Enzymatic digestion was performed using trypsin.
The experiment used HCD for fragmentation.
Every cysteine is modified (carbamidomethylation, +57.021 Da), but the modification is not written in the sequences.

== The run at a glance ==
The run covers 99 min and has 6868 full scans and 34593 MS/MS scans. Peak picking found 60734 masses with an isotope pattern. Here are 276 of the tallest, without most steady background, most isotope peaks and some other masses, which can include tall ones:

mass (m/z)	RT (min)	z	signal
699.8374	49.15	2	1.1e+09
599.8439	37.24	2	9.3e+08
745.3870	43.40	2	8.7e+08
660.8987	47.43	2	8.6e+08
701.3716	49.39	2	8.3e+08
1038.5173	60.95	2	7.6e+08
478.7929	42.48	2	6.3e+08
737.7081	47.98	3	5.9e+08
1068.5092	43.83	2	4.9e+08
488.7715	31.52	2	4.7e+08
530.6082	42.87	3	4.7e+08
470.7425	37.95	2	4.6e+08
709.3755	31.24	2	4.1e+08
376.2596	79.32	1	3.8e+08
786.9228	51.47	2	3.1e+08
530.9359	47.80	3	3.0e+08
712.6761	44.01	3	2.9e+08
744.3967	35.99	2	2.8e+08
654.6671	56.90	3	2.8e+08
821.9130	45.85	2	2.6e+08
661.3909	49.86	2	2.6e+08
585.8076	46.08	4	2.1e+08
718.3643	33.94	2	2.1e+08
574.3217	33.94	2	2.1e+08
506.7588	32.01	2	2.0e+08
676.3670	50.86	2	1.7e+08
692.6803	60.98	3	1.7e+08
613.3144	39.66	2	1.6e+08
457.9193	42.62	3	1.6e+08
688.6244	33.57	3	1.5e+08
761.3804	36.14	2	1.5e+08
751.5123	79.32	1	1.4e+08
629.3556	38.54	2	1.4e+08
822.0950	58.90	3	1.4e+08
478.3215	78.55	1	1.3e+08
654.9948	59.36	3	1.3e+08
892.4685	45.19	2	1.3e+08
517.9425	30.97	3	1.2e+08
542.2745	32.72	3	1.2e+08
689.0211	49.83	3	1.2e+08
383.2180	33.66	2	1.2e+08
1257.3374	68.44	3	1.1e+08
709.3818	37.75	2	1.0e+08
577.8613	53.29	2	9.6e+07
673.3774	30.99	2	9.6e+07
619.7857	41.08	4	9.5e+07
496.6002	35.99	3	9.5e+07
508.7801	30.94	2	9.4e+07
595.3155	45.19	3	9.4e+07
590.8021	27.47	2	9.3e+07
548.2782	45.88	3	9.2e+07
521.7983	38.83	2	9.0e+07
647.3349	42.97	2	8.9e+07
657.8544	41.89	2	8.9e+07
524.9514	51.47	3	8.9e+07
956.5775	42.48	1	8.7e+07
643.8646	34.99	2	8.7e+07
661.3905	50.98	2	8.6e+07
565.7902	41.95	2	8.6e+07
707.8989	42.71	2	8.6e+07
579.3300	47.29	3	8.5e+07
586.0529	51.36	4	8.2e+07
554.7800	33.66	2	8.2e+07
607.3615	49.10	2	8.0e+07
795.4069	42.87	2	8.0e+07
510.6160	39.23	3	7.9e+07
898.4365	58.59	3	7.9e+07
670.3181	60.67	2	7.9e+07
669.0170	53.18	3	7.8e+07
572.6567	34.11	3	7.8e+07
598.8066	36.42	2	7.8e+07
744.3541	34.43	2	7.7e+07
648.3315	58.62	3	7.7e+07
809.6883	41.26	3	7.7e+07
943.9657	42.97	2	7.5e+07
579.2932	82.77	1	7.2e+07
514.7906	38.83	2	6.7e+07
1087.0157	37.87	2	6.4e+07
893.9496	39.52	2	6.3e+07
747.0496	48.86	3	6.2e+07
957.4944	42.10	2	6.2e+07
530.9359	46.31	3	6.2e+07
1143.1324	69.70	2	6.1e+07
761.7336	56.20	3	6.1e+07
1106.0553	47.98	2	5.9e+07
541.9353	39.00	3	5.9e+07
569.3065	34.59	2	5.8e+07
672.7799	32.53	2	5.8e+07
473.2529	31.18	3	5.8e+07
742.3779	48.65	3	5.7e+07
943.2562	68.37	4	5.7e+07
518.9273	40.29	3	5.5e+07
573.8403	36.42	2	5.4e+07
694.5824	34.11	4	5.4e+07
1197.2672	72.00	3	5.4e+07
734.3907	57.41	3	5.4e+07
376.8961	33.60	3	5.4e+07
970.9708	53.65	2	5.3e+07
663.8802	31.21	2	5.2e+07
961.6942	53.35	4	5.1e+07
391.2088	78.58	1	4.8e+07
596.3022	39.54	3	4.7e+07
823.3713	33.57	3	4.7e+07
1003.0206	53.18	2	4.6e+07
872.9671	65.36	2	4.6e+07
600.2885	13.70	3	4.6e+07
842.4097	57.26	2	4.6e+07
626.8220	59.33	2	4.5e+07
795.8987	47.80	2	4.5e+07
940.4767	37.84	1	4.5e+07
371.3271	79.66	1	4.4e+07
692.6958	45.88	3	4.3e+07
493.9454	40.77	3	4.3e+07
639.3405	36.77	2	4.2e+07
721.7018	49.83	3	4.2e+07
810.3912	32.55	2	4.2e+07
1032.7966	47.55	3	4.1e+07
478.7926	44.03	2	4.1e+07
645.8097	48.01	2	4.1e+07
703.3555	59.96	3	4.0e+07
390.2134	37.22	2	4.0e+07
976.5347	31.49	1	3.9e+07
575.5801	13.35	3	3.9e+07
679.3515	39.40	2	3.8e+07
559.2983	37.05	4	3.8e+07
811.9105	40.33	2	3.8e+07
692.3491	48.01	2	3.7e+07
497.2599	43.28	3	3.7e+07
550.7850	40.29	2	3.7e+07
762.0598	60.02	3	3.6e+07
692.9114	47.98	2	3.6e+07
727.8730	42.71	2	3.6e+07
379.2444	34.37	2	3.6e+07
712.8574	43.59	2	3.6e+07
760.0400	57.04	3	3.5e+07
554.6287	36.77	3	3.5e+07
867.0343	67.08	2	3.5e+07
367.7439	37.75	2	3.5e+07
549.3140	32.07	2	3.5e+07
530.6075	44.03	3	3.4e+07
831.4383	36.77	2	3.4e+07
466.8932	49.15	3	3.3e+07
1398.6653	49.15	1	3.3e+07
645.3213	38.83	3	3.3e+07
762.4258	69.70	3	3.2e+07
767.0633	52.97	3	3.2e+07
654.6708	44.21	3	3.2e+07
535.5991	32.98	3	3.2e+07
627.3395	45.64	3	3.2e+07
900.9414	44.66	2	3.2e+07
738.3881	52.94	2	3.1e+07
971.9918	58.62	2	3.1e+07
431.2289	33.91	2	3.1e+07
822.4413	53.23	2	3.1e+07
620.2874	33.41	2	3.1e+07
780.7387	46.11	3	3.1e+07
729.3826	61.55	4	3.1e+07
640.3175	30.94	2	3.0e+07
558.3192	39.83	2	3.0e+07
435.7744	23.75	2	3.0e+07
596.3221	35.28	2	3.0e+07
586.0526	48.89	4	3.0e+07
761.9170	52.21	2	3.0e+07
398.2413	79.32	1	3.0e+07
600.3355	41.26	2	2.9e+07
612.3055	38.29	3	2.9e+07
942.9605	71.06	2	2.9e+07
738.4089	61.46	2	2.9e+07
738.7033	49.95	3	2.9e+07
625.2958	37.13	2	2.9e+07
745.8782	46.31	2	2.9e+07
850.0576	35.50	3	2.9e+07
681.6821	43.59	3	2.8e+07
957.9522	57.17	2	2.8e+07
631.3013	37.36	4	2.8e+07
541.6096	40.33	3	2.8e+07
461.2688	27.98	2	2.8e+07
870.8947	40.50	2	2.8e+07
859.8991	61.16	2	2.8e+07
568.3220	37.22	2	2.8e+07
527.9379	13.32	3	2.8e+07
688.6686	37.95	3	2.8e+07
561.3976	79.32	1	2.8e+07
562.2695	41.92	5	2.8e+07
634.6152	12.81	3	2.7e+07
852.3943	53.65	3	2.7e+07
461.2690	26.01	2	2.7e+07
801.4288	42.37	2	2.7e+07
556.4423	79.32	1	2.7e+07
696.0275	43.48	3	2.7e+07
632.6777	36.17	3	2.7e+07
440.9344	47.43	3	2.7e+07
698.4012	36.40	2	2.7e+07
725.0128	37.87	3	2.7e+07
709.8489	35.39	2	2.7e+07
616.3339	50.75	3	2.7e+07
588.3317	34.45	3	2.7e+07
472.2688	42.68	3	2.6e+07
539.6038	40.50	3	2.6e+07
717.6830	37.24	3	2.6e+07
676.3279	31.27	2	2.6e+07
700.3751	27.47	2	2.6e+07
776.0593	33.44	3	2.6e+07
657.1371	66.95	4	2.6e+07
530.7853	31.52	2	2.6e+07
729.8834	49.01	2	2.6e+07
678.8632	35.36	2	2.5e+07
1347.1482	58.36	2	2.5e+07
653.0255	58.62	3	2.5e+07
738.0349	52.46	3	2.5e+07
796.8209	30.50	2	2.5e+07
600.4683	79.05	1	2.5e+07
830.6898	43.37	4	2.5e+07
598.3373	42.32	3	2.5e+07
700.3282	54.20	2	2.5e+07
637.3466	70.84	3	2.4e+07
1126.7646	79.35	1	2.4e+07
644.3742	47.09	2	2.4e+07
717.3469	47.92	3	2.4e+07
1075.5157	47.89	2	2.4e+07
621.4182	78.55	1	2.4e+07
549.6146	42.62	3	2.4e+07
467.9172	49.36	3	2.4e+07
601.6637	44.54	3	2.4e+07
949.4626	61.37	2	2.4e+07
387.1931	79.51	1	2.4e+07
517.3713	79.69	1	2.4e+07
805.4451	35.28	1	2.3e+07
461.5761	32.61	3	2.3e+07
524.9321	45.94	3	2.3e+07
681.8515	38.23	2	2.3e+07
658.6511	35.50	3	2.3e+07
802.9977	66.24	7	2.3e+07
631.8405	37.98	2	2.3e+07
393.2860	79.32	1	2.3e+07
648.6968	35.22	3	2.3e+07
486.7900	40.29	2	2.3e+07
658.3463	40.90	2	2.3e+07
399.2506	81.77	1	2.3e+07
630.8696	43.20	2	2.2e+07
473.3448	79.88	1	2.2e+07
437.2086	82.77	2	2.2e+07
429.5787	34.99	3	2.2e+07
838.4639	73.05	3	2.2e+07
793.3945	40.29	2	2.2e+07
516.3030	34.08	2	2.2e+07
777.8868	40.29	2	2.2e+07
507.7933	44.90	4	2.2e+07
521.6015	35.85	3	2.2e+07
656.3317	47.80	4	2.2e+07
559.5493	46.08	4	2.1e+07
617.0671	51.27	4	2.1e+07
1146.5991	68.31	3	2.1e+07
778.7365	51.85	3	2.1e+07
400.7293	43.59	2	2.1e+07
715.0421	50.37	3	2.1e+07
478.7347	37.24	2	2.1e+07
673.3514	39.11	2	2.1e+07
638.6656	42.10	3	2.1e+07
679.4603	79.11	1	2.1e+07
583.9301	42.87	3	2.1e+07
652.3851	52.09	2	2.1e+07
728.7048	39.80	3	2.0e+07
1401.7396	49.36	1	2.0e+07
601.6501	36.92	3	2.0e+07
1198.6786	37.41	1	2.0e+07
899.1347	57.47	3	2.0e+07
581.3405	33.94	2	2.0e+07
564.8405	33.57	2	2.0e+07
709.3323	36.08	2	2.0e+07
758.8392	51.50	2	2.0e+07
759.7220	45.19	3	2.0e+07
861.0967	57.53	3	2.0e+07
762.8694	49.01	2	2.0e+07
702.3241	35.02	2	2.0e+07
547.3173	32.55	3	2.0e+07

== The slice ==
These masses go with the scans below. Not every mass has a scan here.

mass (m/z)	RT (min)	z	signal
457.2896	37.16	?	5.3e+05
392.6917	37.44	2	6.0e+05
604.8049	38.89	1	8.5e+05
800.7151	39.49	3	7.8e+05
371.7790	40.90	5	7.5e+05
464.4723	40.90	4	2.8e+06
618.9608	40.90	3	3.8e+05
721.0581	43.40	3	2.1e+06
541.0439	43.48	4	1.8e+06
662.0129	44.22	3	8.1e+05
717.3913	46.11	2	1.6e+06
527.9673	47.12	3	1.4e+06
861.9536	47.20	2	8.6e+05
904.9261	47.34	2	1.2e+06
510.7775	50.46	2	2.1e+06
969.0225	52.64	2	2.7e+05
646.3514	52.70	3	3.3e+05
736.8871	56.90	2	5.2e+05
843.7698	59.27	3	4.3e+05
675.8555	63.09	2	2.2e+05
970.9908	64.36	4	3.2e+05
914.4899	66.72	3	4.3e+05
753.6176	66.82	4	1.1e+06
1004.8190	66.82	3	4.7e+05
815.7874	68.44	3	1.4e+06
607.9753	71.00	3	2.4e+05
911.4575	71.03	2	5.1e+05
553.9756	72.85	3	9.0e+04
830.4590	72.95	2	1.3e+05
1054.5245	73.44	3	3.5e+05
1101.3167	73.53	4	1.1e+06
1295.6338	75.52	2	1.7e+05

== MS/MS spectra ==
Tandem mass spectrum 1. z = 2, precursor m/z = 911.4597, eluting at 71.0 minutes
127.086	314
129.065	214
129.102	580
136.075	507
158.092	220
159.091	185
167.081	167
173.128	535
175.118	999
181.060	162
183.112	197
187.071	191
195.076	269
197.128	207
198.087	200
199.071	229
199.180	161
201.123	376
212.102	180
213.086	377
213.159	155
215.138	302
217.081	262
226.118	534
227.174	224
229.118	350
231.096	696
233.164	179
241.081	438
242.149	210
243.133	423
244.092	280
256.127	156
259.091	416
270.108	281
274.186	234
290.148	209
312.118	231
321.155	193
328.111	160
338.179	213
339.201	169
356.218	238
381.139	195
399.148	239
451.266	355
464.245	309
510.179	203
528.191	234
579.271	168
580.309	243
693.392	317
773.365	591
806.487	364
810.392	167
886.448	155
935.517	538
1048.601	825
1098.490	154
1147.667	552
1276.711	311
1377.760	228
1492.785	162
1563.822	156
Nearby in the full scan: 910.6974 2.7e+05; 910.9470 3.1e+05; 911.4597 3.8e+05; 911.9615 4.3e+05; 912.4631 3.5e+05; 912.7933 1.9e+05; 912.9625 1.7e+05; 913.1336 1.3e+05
Fragment assignments: 175.118 y1 +R, 338.179 y2 +Y, 451.266 y3 +L, 580.309 y4 +E, 693.392 y5 +L, 935.517 y7 +EI, 1048.601 y8 +L, 1147.667 y9 +V, 1276.711 y10 +E, 1377.760 y11 +T, 1492.785 y12 +D, 1563.822 y13 +A, 259.091 b2 +EE, 158.092 y1-NH3, 321.155 y2-NH3, 241.081 b2-H2O, 312.118 b3-H2O, 528.191 b5-H2O, 231.096 a2, 187.071 internal AD, 199.071 internal DT-H2O, 199.180 internal IL-CO, 201.123 internal EV-CO, 213.159 internal VL, 215.138 internal LE-CO, 217.081 internal DT, 227.174 internal IL, 229.118 internal EV, 243.133 internal LE, 356.218 internal LEI, 136.075 imm(Y)
Rank 1: EEADTEVLEILELYR - near certain, 99%

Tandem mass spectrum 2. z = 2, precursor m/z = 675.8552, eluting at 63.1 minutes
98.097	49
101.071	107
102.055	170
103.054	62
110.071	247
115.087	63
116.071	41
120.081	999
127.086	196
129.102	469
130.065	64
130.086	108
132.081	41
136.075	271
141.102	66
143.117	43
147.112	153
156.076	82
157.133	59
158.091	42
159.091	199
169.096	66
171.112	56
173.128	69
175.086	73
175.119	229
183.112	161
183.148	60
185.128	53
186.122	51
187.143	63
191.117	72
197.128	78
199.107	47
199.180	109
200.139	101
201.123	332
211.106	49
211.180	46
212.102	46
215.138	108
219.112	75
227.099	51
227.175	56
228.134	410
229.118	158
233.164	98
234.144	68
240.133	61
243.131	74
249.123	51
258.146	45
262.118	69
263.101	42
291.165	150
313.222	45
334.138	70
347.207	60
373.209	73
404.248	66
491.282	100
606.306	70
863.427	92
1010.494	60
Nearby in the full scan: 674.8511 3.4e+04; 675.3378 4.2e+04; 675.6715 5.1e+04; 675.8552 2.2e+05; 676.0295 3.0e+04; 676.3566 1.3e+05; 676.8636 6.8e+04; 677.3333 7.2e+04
Fragment assignments: 147.112 y1 +K, 234.144 y2 +S, 291.165 y3 +G, 404.248 y4 +L, 491.282 y5 +S, 606.306 y6 +D, 863.427 y8 +WA, 1010.494 y9 +F, 228.134 b3 +GGL, 129.102 y1-H2O, 130.086 y1-NH3, 200.139 a3, 240.133 internal SLG-H2O, 258.146 internal SLG, 120.081 imm(F), 159.091 imm(W)
Rank 1: GGLIFWADSLGSK - near certain, 98%

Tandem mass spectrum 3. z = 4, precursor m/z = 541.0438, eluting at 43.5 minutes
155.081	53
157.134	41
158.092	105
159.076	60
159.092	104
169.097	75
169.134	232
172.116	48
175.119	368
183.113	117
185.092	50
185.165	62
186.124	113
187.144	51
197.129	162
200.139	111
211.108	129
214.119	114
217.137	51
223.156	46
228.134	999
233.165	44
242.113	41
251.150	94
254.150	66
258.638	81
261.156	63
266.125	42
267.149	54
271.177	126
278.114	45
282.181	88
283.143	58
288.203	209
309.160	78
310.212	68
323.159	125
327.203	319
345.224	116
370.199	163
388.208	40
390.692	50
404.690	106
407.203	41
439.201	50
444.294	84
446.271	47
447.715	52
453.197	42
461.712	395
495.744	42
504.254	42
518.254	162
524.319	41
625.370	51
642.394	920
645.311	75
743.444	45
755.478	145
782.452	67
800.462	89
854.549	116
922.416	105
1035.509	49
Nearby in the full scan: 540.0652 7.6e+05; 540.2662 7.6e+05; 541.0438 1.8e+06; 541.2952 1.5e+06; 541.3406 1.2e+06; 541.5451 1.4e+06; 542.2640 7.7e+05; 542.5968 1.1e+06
Fragment assignments: 175.119 y1 +R, 288.203 y2 +I, 345.224 y3 +G, 444.294 y4 +V, 271.177 y5^2+ +P, 642.394 y6 +T, 743.444 y7 +T, 800.462 y8 +G, 251.150 b2 +HL, 388.208 b3 +H, 258.638 b4^2+ +Q, 645.311 b5 +E, 323.159 b5^2+, 404.690 b6^2+ +Y, 922.416 b7 +N, 461.712 b7^2+, 1035.509 b8 +L, 518.254 b8^2+, 158.092 y1-NH3, 524.319 y5-NH3, 625.370 y6-NH3, 782.452 y8-H2O, 370.199 b3-H2O, 453.197 b7-NH3^2+, 223.156 a2, 159.076 internal GT, 169.134 internal PV-CO, 186.124 internal NV-CO, 197.129 internal PV, 214.119 internal NV, 254.150 internal PVG, 266.125 internal HQ, 278.114 internal YN
Rank 1: HLHQEYNLLNVGTTPVGIR - near certain, 99%
Likely co-fragmented peptide: INVIPVLASR, charge 2, m/z 541.34; its peaks: 228.134 b2, 327.203 b3, 446.271 y4, 755.478 y7, 854.549 y8

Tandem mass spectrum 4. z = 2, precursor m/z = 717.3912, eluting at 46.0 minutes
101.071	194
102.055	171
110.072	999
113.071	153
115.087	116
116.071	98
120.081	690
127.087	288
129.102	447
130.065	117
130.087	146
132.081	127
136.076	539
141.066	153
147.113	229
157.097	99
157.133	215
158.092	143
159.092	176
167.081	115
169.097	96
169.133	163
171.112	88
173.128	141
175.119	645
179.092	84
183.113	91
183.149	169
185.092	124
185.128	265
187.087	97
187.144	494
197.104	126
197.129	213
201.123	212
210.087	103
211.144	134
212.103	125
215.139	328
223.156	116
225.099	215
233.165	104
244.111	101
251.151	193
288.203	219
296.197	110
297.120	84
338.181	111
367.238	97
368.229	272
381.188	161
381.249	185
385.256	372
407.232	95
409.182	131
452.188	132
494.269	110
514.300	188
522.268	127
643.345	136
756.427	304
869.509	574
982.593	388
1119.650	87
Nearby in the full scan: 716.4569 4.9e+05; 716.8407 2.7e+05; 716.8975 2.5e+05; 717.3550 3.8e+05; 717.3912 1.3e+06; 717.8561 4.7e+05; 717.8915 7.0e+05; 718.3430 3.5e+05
Fragment assignments: 175.119 y1 +R, 288.203 y2 +I, 385.256 y3 +P, 514.300 y4 +E, 643.345 y5 +E, 756.427 y6 +L, 869.509 y7 +L, 982.593 y8 +L, 1119.650 y9 +H, 141.066 b1 +(carb)-P, 452.188 b4 +SSH, 158.092 y1-NH3, 368.229 y3-NH3, 210.087 b2-H2O, 297.120 b3-H2O, 113.071 a1, 338.181 internal SHL, 102.055 imm(E), 110.072 imm(H)
Rank 1: (carb)-PSSHLLLEEPIR - very likely, 90%

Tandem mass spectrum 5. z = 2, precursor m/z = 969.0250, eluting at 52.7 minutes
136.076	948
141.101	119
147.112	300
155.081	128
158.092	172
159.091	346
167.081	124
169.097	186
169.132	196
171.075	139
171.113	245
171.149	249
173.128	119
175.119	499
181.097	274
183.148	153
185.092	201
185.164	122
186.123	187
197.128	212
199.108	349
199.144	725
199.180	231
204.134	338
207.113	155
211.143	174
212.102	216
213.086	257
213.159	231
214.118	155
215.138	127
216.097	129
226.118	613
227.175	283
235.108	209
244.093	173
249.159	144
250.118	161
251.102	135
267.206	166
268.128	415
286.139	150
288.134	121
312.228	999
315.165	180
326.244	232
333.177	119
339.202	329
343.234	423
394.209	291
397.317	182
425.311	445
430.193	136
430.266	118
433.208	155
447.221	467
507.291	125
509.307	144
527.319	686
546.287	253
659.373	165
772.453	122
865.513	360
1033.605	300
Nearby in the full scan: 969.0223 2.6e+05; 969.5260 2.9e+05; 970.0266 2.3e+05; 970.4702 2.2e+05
Fragment assignments: 147.112 y1 +K, 343.234 y3 +PV, 430.266 y4 +S, 527.319 y5 +P, 865.513 y8 +PQI, 1033.605 y10 +PA, 199.108 b2 +PT, 286.139 b3 +S, 433.208 b4 +F, 509.307 y5-H2O, 181.097 b2-H2O, 268.128 b3-H2O, 171.113 a2, 339.202 internal PQI, 394.209 internal PAPQ, 507.291 internal PAPQI
Rank 1: PTSFASALEPAPQIPSPVK - near certain, 99%

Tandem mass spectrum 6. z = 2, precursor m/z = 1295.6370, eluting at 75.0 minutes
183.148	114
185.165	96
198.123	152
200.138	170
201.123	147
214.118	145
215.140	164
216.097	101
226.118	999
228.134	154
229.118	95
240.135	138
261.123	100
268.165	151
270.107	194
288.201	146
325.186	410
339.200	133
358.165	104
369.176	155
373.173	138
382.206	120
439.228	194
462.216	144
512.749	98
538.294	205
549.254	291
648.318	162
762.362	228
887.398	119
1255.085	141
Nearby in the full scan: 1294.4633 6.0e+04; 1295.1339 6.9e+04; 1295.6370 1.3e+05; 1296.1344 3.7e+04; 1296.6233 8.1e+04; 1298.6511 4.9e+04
Fragment assignments: 462.216 y4, 549.254 y5 +S, 648.318 y6 +V, 762.362 y7 +N, 382.206 b4, 373.173 y3-H2O
Rank 1: GVPQINVCFDIDANGILNVSAEDK selected as M+2 - toss-up, 45%; alternatively GVPQINVCFDIDAN(deam)GILNVSAEDK selected as M+1 - long shot, 10%

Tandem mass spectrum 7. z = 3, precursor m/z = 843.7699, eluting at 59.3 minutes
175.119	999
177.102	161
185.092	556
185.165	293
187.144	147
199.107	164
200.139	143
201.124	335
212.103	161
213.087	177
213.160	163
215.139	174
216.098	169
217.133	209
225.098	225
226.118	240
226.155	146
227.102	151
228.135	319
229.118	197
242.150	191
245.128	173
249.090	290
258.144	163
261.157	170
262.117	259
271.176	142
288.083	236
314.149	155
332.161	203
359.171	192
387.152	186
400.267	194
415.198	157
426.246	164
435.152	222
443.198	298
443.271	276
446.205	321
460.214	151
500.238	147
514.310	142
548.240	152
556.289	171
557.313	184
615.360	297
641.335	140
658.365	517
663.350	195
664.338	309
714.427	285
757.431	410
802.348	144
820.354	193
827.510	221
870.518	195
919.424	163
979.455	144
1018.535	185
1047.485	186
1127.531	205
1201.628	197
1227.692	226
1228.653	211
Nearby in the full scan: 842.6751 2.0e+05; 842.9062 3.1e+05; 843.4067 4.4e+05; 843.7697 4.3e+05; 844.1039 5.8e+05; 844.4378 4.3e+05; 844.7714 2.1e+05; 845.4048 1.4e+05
Fragment assignments: 175.119 y1 +R, 443.271 y3 +PK(carb), 557.313 y4 +N, 658.365 y5 +T, 757.431 y6 +V, 870.518 y7 +L, 249.090 b2 +M(ox)T, 435.152 b4 +GE, 548.240 b5 +I, 820.354 b8 +GTN, 919.424 b9 +V, 1047.485 b10 +Q, 426.246 y3-NH3, 641.335 y5-NH3, 185.092 b2-CH4SO, 802.348 b8-H2O, 288.083 internal GDD, 387.152 internal VGDD
Rank 1: M(ox)TGEIGTNVQIVGDDLLVTNPK(carb)R - very likely, 90%

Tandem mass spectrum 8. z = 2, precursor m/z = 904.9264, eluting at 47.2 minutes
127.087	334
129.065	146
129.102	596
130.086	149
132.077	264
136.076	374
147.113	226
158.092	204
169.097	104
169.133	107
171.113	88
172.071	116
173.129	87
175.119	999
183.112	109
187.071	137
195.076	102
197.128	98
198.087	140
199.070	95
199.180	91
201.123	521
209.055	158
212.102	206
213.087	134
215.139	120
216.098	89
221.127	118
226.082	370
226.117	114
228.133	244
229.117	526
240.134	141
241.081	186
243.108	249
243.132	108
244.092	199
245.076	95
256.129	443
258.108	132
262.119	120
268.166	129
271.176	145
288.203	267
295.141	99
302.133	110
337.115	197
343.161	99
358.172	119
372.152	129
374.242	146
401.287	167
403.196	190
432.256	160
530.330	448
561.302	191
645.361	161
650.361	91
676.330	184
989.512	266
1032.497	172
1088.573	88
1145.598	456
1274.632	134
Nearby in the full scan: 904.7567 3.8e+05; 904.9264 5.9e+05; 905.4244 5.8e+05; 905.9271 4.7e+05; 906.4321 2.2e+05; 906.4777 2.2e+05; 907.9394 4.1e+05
Fragment assignments: 175.119 y1 +R, 288.203 y2 +L, 401.287 y3 +I, 530.330 y4 +E, 645.361 y5 +D, 229.117 b2 +VE, 343.161 b3 +N, 158.092 y1-NH3, 271.176 y2-NH3, 989.512 y8-CH4SO, 1088.573 y9-CH4SO, 1145.598 y10-CH4SO, 1274.632 y11-CH4SO, 201.123 a2, 372.152 internal ENQ
Rank 1: VENQEGVM(ox)NFDEILR - near certain, 99%

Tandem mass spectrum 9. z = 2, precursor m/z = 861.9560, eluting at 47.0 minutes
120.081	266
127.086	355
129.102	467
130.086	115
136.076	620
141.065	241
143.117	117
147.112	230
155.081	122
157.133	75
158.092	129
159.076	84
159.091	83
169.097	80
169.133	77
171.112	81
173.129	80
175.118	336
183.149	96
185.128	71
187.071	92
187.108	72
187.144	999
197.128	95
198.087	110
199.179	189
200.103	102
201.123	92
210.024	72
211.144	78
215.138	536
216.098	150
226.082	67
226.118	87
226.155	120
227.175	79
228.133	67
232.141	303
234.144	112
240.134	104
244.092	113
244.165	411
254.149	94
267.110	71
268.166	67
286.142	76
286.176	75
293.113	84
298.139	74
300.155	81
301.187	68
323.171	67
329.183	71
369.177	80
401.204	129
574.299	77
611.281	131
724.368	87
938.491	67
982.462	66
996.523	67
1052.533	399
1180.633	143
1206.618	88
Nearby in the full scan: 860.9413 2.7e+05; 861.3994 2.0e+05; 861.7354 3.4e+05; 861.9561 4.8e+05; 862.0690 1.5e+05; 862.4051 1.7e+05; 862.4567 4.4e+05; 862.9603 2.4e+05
Fragment assignments: no ion series assigned
Rank 1: unknown

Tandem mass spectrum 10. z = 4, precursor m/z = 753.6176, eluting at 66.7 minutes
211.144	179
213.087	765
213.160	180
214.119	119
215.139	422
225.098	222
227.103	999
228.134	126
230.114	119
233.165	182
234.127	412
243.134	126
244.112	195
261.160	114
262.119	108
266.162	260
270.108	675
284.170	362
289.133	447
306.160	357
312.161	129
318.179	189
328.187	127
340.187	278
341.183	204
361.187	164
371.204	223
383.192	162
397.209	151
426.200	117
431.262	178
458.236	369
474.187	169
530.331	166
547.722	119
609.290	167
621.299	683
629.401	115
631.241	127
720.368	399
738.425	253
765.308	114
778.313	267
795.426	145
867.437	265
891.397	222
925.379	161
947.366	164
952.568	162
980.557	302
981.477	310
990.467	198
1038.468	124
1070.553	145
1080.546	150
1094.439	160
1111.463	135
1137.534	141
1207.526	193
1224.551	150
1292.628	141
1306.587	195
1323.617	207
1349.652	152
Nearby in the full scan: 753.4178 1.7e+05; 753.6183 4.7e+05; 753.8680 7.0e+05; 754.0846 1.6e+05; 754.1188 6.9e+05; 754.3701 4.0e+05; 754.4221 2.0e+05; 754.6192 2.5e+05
Fragment assignments: 284.170 y2 +HK, 371.204 y3 +S, 458.236 y4 +S, 621.299 y5 +Y, 720.368 y6 +V, 867.437 y7 +F, 981.477 y8 +N, 1080.546 y9 +V, 1292.628 y11 +PD, 1349.652 y12 +G, 1111.463 b8, 1224.551 b9 +I, 1323.617 b10 +V, 266.162 y2-H2O, 947.366 b7-NH3, 474.187 b7-NH3^2+, 1094.439 b8-NH3, 547.722 b8-NH3^2+, 1207.526 b9-NH3, 1306.587 b10-NH3, 1137.534 b19-H2O^2+, 306.160 a2, 270.108 internal GPD, 340.187 internal PEL, 361.187 internal VNF, 383.192 internal LGPD, 397.209 internal PELG, 426.200 internal PDVN, 609.290 internal PELGPD
Rank 1: WFDTNYHFIVPELGPDVNFVYSSHK - near certain, 99%

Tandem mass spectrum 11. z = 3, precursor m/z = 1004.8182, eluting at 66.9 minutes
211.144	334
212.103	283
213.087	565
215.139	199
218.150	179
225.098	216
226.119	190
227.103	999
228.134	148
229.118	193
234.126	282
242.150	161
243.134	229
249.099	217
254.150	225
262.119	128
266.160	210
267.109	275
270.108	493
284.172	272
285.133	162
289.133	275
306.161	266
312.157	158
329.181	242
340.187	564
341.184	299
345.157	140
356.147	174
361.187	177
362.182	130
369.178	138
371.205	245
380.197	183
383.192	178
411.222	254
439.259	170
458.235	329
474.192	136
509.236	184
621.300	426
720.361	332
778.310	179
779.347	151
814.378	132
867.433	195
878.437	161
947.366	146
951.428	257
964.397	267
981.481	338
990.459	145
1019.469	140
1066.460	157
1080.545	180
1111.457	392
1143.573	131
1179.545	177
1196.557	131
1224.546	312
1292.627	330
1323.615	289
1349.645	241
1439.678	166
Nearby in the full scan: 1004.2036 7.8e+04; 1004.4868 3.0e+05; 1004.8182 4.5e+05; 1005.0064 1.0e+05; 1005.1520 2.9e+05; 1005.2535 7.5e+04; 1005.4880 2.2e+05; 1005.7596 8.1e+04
Fragment assignments: 284.172 y2 +HK, 371.205 y3 +S, 458.235 y4 +S, 621.300 y5 +Y, 720.361 y6 +V, 867.433 y7 +F, 981.481 y8 +N, 1080.545 y9 +V, 1292.627 y11 +PD, 1349.645 y12 +G, 964.397 b7, 1111.457 b8 +F, 1224.546 b9 +I, 1323.615 b10 +V, 266.160 y2-H2O, 947.366 b7-NH3, 474.192 b7-NH3^2+, 306.161 a2, 1196.557 a9, 270.108 internal GPD, 312.157 internal PDV, 340.187 internal PEL, 361.187 internal VNF, 369.178 internal GPDV, 383.192 internal LGPD
Rank 1: WFDTNYHFIVPELGPDVNFVYSSHK selected as M+1 - near certain, 99%

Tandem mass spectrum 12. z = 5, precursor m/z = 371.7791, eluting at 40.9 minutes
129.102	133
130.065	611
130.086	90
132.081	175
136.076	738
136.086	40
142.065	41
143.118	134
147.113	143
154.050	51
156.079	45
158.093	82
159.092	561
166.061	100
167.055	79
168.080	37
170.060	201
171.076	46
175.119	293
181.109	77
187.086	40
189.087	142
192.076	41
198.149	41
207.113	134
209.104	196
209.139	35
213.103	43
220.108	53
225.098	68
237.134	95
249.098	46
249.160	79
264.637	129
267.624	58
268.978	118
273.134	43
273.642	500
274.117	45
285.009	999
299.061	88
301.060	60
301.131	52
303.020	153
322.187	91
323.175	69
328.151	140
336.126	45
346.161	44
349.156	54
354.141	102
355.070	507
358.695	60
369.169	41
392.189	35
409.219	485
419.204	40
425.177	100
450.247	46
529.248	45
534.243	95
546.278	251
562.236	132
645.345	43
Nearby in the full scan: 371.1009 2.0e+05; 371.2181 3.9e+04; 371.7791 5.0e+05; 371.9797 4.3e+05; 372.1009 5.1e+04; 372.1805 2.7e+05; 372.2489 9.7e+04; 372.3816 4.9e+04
Fragment assignments: 175.119 y1 +R, 322.187 y2 +F, 409.219 y3 +S, 546.278 y4 +H, 273.642 y4^2+, 645.345 y5 +V, 323.175 y5^2+, 358.695 y6^2+ +A, 354.141 b3 +SEH, 425.177 b4 +A, 562.236 b5 +H, 158.093 y1-NH3, 392.189 y3-NH3, 529.248 y4-NH3, 264.637 y4-H2O^2+, 336.126 b3-H2O, 189.087 a2, 534.243 a5, 181.109 internal HA-CO, 209.104 internal HA, 209.139 internal VH-CO, 225.098 internal HS, 237.134 internal VH, 273.134 internal HY-CO, 301.131 internal HY, 346.161 internal HAH, 136.076 imm(Y), 159.092 imm(W)
Rank 1: SEHAHYLDWAVHSFR - near certain, 99%

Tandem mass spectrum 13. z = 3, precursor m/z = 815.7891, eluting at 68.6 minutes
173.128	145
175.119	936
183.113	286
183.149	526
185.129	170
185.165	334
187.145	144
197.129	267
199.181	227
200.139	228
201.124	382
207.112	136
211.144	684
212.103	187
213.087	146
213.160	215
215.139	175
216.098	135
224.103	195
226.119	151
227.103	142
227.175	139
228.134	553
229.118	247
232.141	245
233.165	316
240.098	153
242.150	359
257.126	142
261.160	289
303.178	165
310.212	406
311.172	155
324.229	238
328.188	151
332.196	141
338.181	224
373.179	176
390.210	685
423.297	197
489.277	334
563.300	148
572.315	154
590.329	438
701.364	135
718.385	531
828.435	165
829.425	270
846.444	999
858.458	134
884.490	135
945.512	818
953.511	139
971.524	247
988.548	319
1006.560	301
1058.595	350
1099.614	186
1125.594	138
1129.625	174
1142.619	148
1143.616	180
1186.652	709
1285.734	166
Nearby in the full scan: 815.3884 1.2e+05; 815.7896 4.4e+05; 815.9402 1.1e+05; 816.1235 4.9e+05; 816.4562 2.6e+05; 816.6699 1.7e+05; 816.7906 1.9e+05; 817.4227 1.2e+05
Fragment assignments: no ion series assigned
Rank 1: not identified

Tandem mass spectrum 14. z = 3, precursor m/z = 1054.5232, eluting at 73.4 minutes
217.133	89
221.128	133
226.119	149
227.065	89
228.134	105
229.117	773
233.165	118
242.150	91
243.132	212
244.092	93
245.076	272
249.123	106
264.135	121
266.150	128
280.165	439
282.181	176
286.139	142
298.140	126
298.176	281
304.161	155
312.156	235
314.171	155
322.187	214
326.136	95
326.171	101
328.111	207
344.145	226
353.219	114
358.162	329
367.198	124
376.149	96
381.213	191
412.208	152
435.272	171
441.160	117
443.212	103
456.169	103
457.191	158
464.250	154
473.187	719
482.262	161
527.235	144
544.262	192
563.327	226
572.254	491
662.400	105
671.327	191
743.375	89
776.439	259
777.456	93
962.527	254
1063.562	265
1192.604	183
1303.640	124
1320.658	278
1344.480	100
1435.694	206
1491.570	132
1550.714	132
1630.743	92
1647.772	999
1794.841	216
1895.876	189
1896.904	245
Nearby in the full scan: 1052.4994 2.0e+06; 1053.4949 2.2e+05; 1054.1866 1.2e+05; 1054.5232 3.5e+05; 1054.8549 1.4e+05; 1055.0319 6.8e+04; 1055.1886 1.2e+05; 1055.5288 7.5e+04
Fragment assignments: 322.187 y2 +FR, 435.272 y3 +L, 563.327 y4 +Q, 662.400 y5 +V, 776.439 y6 +N, 962.527 y7 +W, 1063.562 y8 +T, 1192.604 y9 +E, 1320.658 y10 +Q, 1435.694 y11 +D, 1550.714 y12 +D, 1647.772 y13 +P, 1794.841 y14 +F, 1895.876 y15 +T, 229.117 b2 +DL, 358.162 b3 +E, 473.187 b4 +D, 572.254 b5 +V, 671.327 b6 +V, 1303.640 y10-NH3, 1630.743 y13-NH3, 544.262 a5, 221.128 internal TF-CO, 227.065 internal ED-H2O, 228.134 internal VQ, 242.150 internal QL, 243.132 internal LE, 244.092 internal DQ, 245.076 internal ED, 249.123 internal TF, 280.165 internal PVT-H2O, 286.139 internal TPS, 298.176 internal PVT, 314.171 internal DVV, 326.136 internal EDV-H2O, 328.111 internal PDD, 344.145 internal EDV, 381.213 internal PSPV, 443.212 internal EDVV, 456.169 internal PDDQ, 482.262 internal PSPVT
Rank 1: DLEDVVITPSPVTFPDDQETWNVQLFR selected as M+1 - near certain, 99%

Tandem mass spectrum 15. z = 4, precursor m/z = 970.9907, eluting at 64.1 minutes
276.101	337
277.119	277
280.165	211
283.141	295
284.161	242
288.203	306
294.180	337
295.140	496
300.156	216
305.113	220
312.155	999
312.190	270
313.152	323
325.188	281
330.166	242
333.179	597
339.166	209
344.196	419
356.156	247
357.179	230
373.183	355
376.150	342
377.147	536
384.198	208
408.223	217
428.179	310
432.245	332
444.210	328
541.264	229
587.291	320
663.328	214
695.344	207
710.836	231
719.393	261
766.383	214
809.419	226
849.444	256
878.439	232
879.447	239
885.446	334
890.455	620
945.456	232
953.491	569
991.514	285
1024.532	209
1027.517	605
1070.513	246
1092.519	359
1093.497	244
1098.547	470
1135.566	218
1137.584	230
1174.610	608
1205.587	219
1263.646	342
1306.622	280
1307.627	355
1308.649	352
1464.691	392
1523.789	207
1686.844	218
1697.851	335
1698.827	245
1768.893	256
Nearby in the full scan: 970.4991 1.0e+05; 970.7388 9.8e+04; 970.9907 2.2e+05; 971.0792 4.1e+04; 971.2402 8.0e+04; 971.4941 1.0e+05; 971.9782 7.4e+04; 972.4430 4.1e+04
Fragment assignments: 333.179 y3 +ADK, 432.245 y4 +V, 719.393 y7 +SSI, 890.455 y9 +GN, 1027.517 y10 +H, 1098.547 y11 +A, 1697.851 y17, 849.444 y17^2+, 1768.893 y18 +A, 953.491 y19^2+ +H, 1174.610 y23^2+, 330.166 b3 +DTI, 444.210 b4 +N, 541.264 b5 +P, 1523.789 b29^2+, 408.223 y8-H2O^2+, 1308.649 y13-NH3, 312.155 b3-H2O, 294.180 internal PTL-H2O, 295.140 internal NPT-H2O, 300.156 internal LEG, 312.190 internal PTL, 313.152 internal NPT, 325.188 internal INP, 344.196 internal PVF, 377.147 internal M(ox)QT
Rank 1: DTINPTLM(ox)QTLEGTPVFVHAGPFANIAHGNSSIVADK selected as M+2 - very likely, 85%

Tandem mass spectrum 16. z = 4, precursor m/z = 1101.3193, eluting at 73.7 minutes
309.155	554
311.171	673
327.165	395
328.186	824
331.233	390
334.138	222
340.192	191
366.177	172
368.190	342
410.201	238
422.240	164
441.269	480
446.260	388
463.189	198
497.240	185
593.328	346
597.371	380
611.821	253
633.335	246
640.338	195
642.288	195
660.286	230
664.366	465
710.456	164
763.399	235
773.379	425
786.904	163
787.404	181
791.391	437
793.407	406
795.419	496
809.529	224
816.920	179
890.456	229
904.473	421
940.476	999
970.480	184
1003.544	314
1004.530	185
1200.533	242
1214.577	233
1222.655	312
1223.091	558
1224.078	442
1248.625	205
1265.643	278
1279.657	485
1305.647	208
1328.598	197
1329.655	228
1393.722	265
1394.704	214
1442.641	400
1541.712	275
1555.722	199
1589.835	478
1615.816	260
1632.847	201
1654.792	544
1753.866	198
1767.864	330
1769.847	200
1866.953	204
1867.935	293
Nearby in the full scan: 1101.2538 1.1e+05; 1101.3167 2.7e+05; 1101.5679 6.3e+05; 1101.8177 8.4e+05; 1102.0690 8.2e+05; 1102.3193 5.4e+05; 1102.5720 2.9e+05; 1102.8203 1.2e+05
Fragment assignments: no ion series assigned
Rank 1: no reliable match

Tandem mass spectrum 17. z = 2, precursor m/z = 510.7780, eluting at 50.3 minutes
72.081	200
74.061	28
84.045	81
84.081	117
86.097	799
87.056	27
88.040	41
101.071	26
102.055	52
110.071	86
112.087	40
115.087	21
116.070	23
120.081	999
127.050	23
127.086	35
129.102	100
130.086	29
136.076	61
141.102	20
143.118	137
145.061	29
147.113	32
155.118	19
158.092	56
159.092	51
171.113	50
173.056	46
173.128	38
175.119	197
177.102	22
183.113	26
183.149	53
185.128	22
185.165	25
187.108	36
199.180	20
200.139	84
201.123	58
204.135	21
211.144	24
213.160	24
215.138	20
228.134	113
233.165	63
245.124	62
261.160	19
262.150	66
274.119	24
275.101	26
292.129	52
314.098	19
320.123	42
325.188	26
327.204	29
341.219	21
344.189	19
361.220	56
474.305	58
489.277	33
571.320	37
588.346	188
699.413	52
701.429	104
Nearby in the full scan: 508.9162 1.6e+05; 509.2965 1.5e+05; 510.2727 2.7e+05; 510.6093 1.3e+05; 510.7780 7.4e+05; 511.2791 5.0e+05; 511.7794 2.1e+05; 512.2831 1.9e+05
Fragment assignments: 175.119 y1 +R, 262.150 y2 +S, 489.277 y4 +NI, 701.429 y6 +VL, 173.056 b2 +GD, 320.123 b3 +F, 158.092 y1-NH3, 245.124 y2-NH3, 145.061 a2, 292.129 a3, 173.128 internal IS-CO, 183.113 internal IS-H2O, 185.165 internal VL-CO, 200.139 internal LN-CO, 201.123 internal IS, 213.160 internal VL, 228.134 internal LN, 327.204 internal VLN, 341.219 internal LNI, 72.081 imm(V), 86.097 imm(L/I), 87.056 imm(N), 88.040 imm(D), 112.087 imm(R-NH3), 120.081 imm(F)
Rank 1: GDFVLNISR - long shot, 35%; alternatively GDFLVNISR - long shot, 15%

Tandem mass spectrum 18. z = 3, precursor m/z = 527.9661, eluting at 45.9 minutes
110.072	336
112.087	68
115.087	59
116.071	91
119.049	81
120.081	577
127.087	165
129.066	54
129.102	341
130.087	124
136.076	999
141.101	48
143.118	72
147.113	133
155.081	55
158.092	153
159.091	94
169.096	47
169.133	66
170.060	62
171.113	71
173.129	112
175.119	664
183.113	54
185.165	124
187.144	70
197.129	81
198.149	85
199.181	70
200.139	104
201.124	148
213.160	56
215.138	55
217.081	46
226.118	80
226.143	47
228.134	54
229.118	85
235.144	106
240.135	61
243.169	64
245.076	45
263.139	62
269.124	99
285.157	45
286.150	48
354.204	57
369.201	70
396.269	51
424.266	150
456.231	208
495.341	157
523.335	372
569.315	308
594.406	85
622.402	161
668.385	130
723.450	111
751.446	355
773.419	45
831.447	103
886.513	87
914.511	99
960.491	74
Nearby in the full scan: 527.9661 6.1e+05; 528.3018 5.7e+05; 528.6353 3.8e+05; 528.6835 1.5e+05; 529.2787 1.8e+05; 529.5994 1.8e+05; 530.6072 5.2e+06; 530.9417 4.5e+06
Fragment assignments: 175.119 y1 +R, 369.201 y3 +GH, 456.231 y4 +S, 569.315 y5 +L, 668.385 y6 +V, 831.447 y7 +Y, 960.491 y8 +E, 424.266 b4, 523.335 b5 +V, 622.402 b6 +V, 751.446 b7 +E, 914.511 b8 +Y, 158.092 y1-NH3, 120.081 b2-NH3^2+, 396.269 a4, 495.341 a5, 594.406 a6, 723.450 a7, 886.513 a8, 141.101 internal PA-CO, 143.118 internal AV-CO, 169.096 internal PA, 169.133 internal VP-CO, 171.113 internal AV, 173.129 internal LS-CO, 183.113 internal LS-H2O, 185.165 internal VL-CO, 197.129 internal VP, 201.124 internal LS, 213.160 internal VL, 229.118 internal VE, 235.144 internal YV-CO, 263.139 internal YV, 110.072 imm(H), 112.087 imm(R-NH3), 136.076 imm(Y)
Rank 1: RVPAVVEYVLSGHR - near certain, 99%

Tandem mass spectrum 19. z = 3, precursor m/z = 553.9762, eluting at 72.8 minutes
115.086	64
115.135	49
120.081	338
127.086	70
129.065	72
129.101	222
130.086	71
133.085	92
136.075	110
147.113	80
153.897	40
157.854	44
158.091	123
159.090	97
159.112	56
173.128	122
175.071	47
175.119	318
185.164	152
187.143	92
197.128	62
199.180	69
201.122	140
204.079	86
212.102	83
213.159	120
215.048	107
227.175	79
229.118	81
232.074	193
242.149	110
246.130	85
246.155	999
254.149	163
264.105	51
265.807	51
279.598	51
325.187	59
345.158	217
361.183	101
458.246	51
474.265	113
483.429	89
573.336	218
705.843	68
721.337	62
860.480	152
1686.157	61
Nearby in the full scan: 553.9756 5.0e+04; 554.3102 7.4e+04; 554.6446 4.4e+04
Fragment assignments: 175.119 y1 +R, 246.155 y2 +A, 361.183 y3 +D, 474.265 y4 +L, 573.336 y5 +V, 860.480 y8 +SSL, 232.074 b2 +AC, 345.158 b3 +L, 458.246 b4 +L, 158.091 y1-NH3, 204.079 a2, 173.128 internal LS-CO, 175.071 internal SS, 185.164 internal LV-CO, 199.180 internal LL-CO, 201.122 internal LS, 213.159 internal LV, 227.175 internal LL, 229.118 internal LD, 242.149 internal LQ
Rank 1: ACLLQTLSSLVLDAR - near certain, 99%

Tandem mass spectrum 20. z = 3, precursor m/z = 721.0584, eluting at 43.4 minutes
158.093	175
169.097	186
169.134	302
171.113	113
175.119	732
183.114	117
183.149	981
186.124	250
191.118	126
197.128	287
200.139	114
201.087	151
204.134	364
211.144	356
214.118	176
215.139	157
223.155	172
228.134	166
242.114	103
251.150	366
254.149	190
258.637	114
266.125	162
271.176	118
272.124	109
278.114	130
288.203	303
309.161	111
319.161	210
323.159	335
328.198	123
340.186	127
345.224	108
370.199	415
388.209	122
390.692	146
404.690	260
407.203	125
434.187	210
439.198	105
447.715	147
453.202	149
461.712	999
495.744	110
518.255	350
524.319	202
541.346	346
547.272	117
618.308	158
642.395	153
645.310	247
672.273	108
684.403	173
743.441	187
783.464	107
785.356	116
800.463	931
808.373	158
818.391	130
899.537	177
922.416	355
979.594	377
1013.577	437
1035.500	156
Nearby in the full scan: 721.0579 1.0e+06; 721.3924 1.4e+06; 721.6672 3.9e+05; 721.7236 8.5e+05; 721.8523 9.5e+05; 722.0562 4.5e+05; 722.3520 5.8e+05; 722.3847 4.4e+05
Same neutral mass as scan 3, in a different charge state and at about the same time. Recurring here: that scan's b8^2+, y1, y2, y3, y5^2+, y6, y7 and y8.
Fragment assignments: 175.119 y1 +R, 288.203 y2 +I, 345.224 y3 +G, 541.346 y5 +PV, 271.176 y5^2+, 642.395 y6 +T, 743.441 y7 +T, 800.463 y8 +G, 899.537 y9 +V, 1013.577 y10 +N, 251.150 b2 +HL, 388.209 b3 +H, 258.637 b4^2+ +Q, 645.310 b5 +E, 323.159 b5^2+, 808.373 b6 +Y, 404.690 b6^2+, 922.416 b7 +N, 461.712 b7^2+, 1035.500 b8 +L, 518.255 b8^2+, 158.093 y1-NH3, 328.198 y3-NH3, 524.319 y5-NH3, 370.199 b3-H2O, 453.202 b7-NH3^2+, 223.155 a2, 169.134 internal PV-CO, 171.113 internal GI, 186.124 internal NV-CO, 197.128 internal PV, 200.139 internal NL-CO, 214.118 internal NV, 228.134 internal NL, 254.149 internal PVG, 266.125 internal HQ, 278.114 internal YN
Rank 1: HLHQEYNLLNVGTTPVGIR - near certain, 99%

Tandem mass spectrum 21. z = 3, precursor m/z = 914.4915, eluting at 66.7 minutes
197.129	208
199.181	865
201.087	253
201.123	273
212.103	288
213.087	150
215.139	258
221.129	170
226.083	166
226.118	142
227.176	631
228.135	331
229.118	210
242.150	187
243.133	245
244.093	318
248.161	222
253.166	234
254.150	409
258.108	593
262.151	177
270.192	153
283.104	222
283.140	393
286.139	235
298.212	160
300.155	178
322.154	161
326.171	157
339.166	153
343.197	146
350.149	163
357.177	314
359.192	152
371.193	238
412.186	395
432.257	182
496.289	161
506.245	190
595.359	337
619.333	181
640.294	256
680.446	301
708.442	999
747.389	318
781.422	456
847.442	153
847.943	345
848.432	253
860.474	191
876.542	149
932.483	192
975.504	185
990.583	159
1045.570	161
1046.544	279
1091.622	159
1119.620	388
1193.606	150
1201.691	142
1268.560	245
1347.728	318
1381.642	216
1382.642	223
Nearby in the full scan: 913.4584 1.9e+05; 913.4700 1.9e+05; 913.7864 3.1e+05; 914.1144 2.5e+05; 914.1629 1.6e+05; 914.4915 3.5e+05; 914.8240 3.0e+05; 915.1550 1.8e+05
Fragment assignments: 248.161 y2 +TK, 506.245 y4 +EE, 619.333 y5 +L, 747.389 y7 +GA, 860.474 y8 +I, 975.504 y9 +D, 1046.544 y10 +A, 1193.606 y11 +F, 270.192 b2 +IR, 496.289 b4 +PE, 595.359 b5 +V, 708.442 b6 +I, 876.542 b8 +PA, 990.583 b9 +N, 1119.620 b10 +E, 1347.728 b12 +ID, 359.192 y3-H2O, 253.166 b2-NH3, 932.483 b17-NH3^2+, 680.446 a6, 1091.622 a10, 242.150 internal IGA, 283.140 internal PAN, 286.139 internal DIG, 300.155 internal ADI, 326.171 internal PEV, 339.166 internal NEI-H2O, 357.177 internal NEI, 371.193 internal GALE, 412.186 internal PANE, 640.294 internal PANEID
Rank 1: IRPEVIPANEIDVTFADIGALEETK selected as M+1 - very likely, 90%

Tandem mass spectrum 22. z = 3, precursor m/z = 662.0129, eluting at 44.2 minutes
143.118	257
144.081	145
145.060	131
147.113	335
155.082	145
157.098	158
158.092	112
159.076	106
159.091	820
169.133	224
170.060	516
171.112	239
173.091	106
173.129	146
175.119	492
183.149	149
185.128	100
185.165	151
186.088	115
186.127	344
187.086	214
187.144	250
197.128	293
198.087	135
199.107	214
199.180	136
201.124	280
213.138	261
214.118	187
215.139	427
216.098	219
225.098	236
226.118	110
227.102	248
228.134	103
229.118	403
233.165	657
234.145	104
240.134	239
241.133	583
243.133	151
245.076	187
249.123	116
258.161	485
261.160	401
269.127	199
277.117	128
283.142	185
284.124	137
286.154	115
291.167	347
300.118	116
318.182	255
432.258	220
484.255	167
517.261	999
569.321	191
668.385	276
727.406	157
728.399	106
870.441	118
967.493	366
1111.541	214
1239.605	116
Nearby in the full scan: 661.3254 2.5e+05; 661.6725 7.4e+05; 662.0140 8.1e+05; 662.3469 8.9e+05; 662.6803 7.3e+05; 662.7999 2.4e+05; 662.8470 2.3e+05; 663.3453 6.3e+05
Fragment assignments: 175.119 y1 +R, 432.258 y4 +SLG, 569.321 y5 +H, 668.385 y6 +V, 870.441 y8 +SD, 967.493 y9 +P, 484.255 y9^2+, 1111.541 y11 +GS, 1239.605 y13 +GA, 261.160 b2 +FL, 318.182 b3 +G, 158.092 y1-NH3, 727.406 b8-H2O, 233.165 a2, 186.088 internal GAG, 198.087 internal ASG-H2O, 214.118 internal GVG, 216.098 internal ASG, 300.118 internal PSD
Rank 1: FLGVGLASGAGSPSDVHSLGR - near certain, 99%

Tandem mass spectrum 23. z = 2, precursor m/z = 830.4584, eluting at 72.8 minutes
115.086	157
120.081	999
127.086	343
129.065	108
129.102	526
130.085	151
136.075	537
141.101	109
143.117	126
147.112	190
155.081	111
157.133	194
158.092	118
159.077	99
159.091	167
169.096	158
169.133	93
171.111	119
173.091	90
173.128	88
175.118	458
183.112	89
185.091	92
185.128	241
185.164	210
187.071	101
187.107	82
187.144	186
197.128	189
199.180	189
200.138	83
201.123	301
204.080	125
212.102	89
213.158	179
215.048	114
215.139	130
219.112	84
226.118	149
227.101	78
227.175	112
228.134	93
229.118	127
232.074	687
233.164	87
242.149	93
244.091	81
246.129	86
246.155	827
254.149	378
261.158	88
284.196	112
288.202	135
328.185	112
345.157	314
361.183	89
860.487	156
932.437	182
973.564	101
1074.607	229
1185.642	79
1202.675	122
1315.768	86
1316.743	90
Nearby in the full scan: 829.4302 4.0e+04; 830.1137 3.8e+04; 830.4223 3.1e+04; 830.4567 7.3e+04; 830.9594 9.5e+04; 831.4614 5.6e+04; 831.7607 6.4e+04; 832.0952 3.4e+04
Same neutral mass as scan 19, in a different charge state and at about the same time. The peaks in common include that scan's b2, b3, y1, y2, y3 and y8.
Fragment assignments: 175.118 y1 +R, 246.155 y2 +A, 361.183 y3 +D, 860.487 y8, 973.564 y9 +L, 1074.607 y10 +T, 1202.675 y11 +Q, 1315.768 y12 +L, 232.074 b2 +AC, 345.157 b3 +L, 158.092 y1-NH3, 1185.642 y11-NH3, 204.080 a2, 328.185 internal VLD
Rank 1: ACLLQTLSSLVLDAR - near certain, 99%

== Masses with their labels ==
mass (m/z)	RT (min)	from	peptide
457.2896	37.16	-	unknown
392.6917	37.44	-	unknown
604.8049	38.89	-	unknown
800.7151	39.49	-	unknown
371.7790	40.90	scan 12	SEHAHYLDWAVHSFR
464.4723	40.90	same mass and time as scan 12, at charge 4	SEHAHYLDWAVHSFR
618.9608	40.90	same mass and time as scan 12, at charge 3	SEHAHYLDWAVHSFR
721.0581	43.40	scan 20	HLHQEYNLLNVGTTPVGIR
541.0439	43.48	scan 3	HLHQEYNLLNVGTTPVGIR
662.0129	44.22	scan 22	FLGVGLASGAGSPSDVHSLGR
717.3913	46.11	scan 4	(carb)-PSSHLLLEEPIR
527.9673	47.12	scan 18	RVPAVVEYVLSGHR
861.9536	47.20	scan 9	unknown
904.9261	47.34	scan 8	VENQEGVM(ox)NFDEILR
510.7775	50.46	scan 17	GDFVLNISR (only a guess)
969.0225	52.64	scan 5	PTSFASALEPAPQIPSPVK
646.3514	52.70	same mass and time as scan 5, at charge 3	PTSFASALEPAPQIPSPVK
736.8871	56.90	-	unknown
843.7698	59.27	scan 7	M(ox)TGEIGTNVQIVGDDLLVTNPK(carb)R
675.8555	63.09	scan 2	GGLIFWADSLGSK
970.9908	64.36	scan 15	DTINPTLM(ox)QTLEGTPVFVHAGPFANIAHGNSSIVADK selected as M+2
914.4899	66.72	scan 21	IRPEVIPANEIDVTFADIGALEETK selected as M+1
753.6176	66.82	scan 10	WFDTNYHFIVPELGPDVNFVYSSHK
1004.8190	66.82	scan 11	WFDTNYHFIVPELGPDVNFVYSSHK selected as M+1
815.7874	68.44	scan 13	unknown
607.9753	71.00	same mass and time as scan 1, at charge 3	EEADTEVLEILELYR
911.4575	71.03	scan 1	EEADTEVLEILELYR
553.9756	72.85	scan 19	ACLLQTLSSLVLDAR
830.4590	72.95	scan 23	ACLLQTLSSLVLDAR
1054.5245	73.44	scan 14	DLEDVVITPSPVTFPDDQETWNVQLFR selected as M+1
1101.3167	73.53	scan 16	unknown
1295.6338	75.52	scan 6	GVPQINVCFDIDANGILNVSAEDK selected as M+2 (only a guess)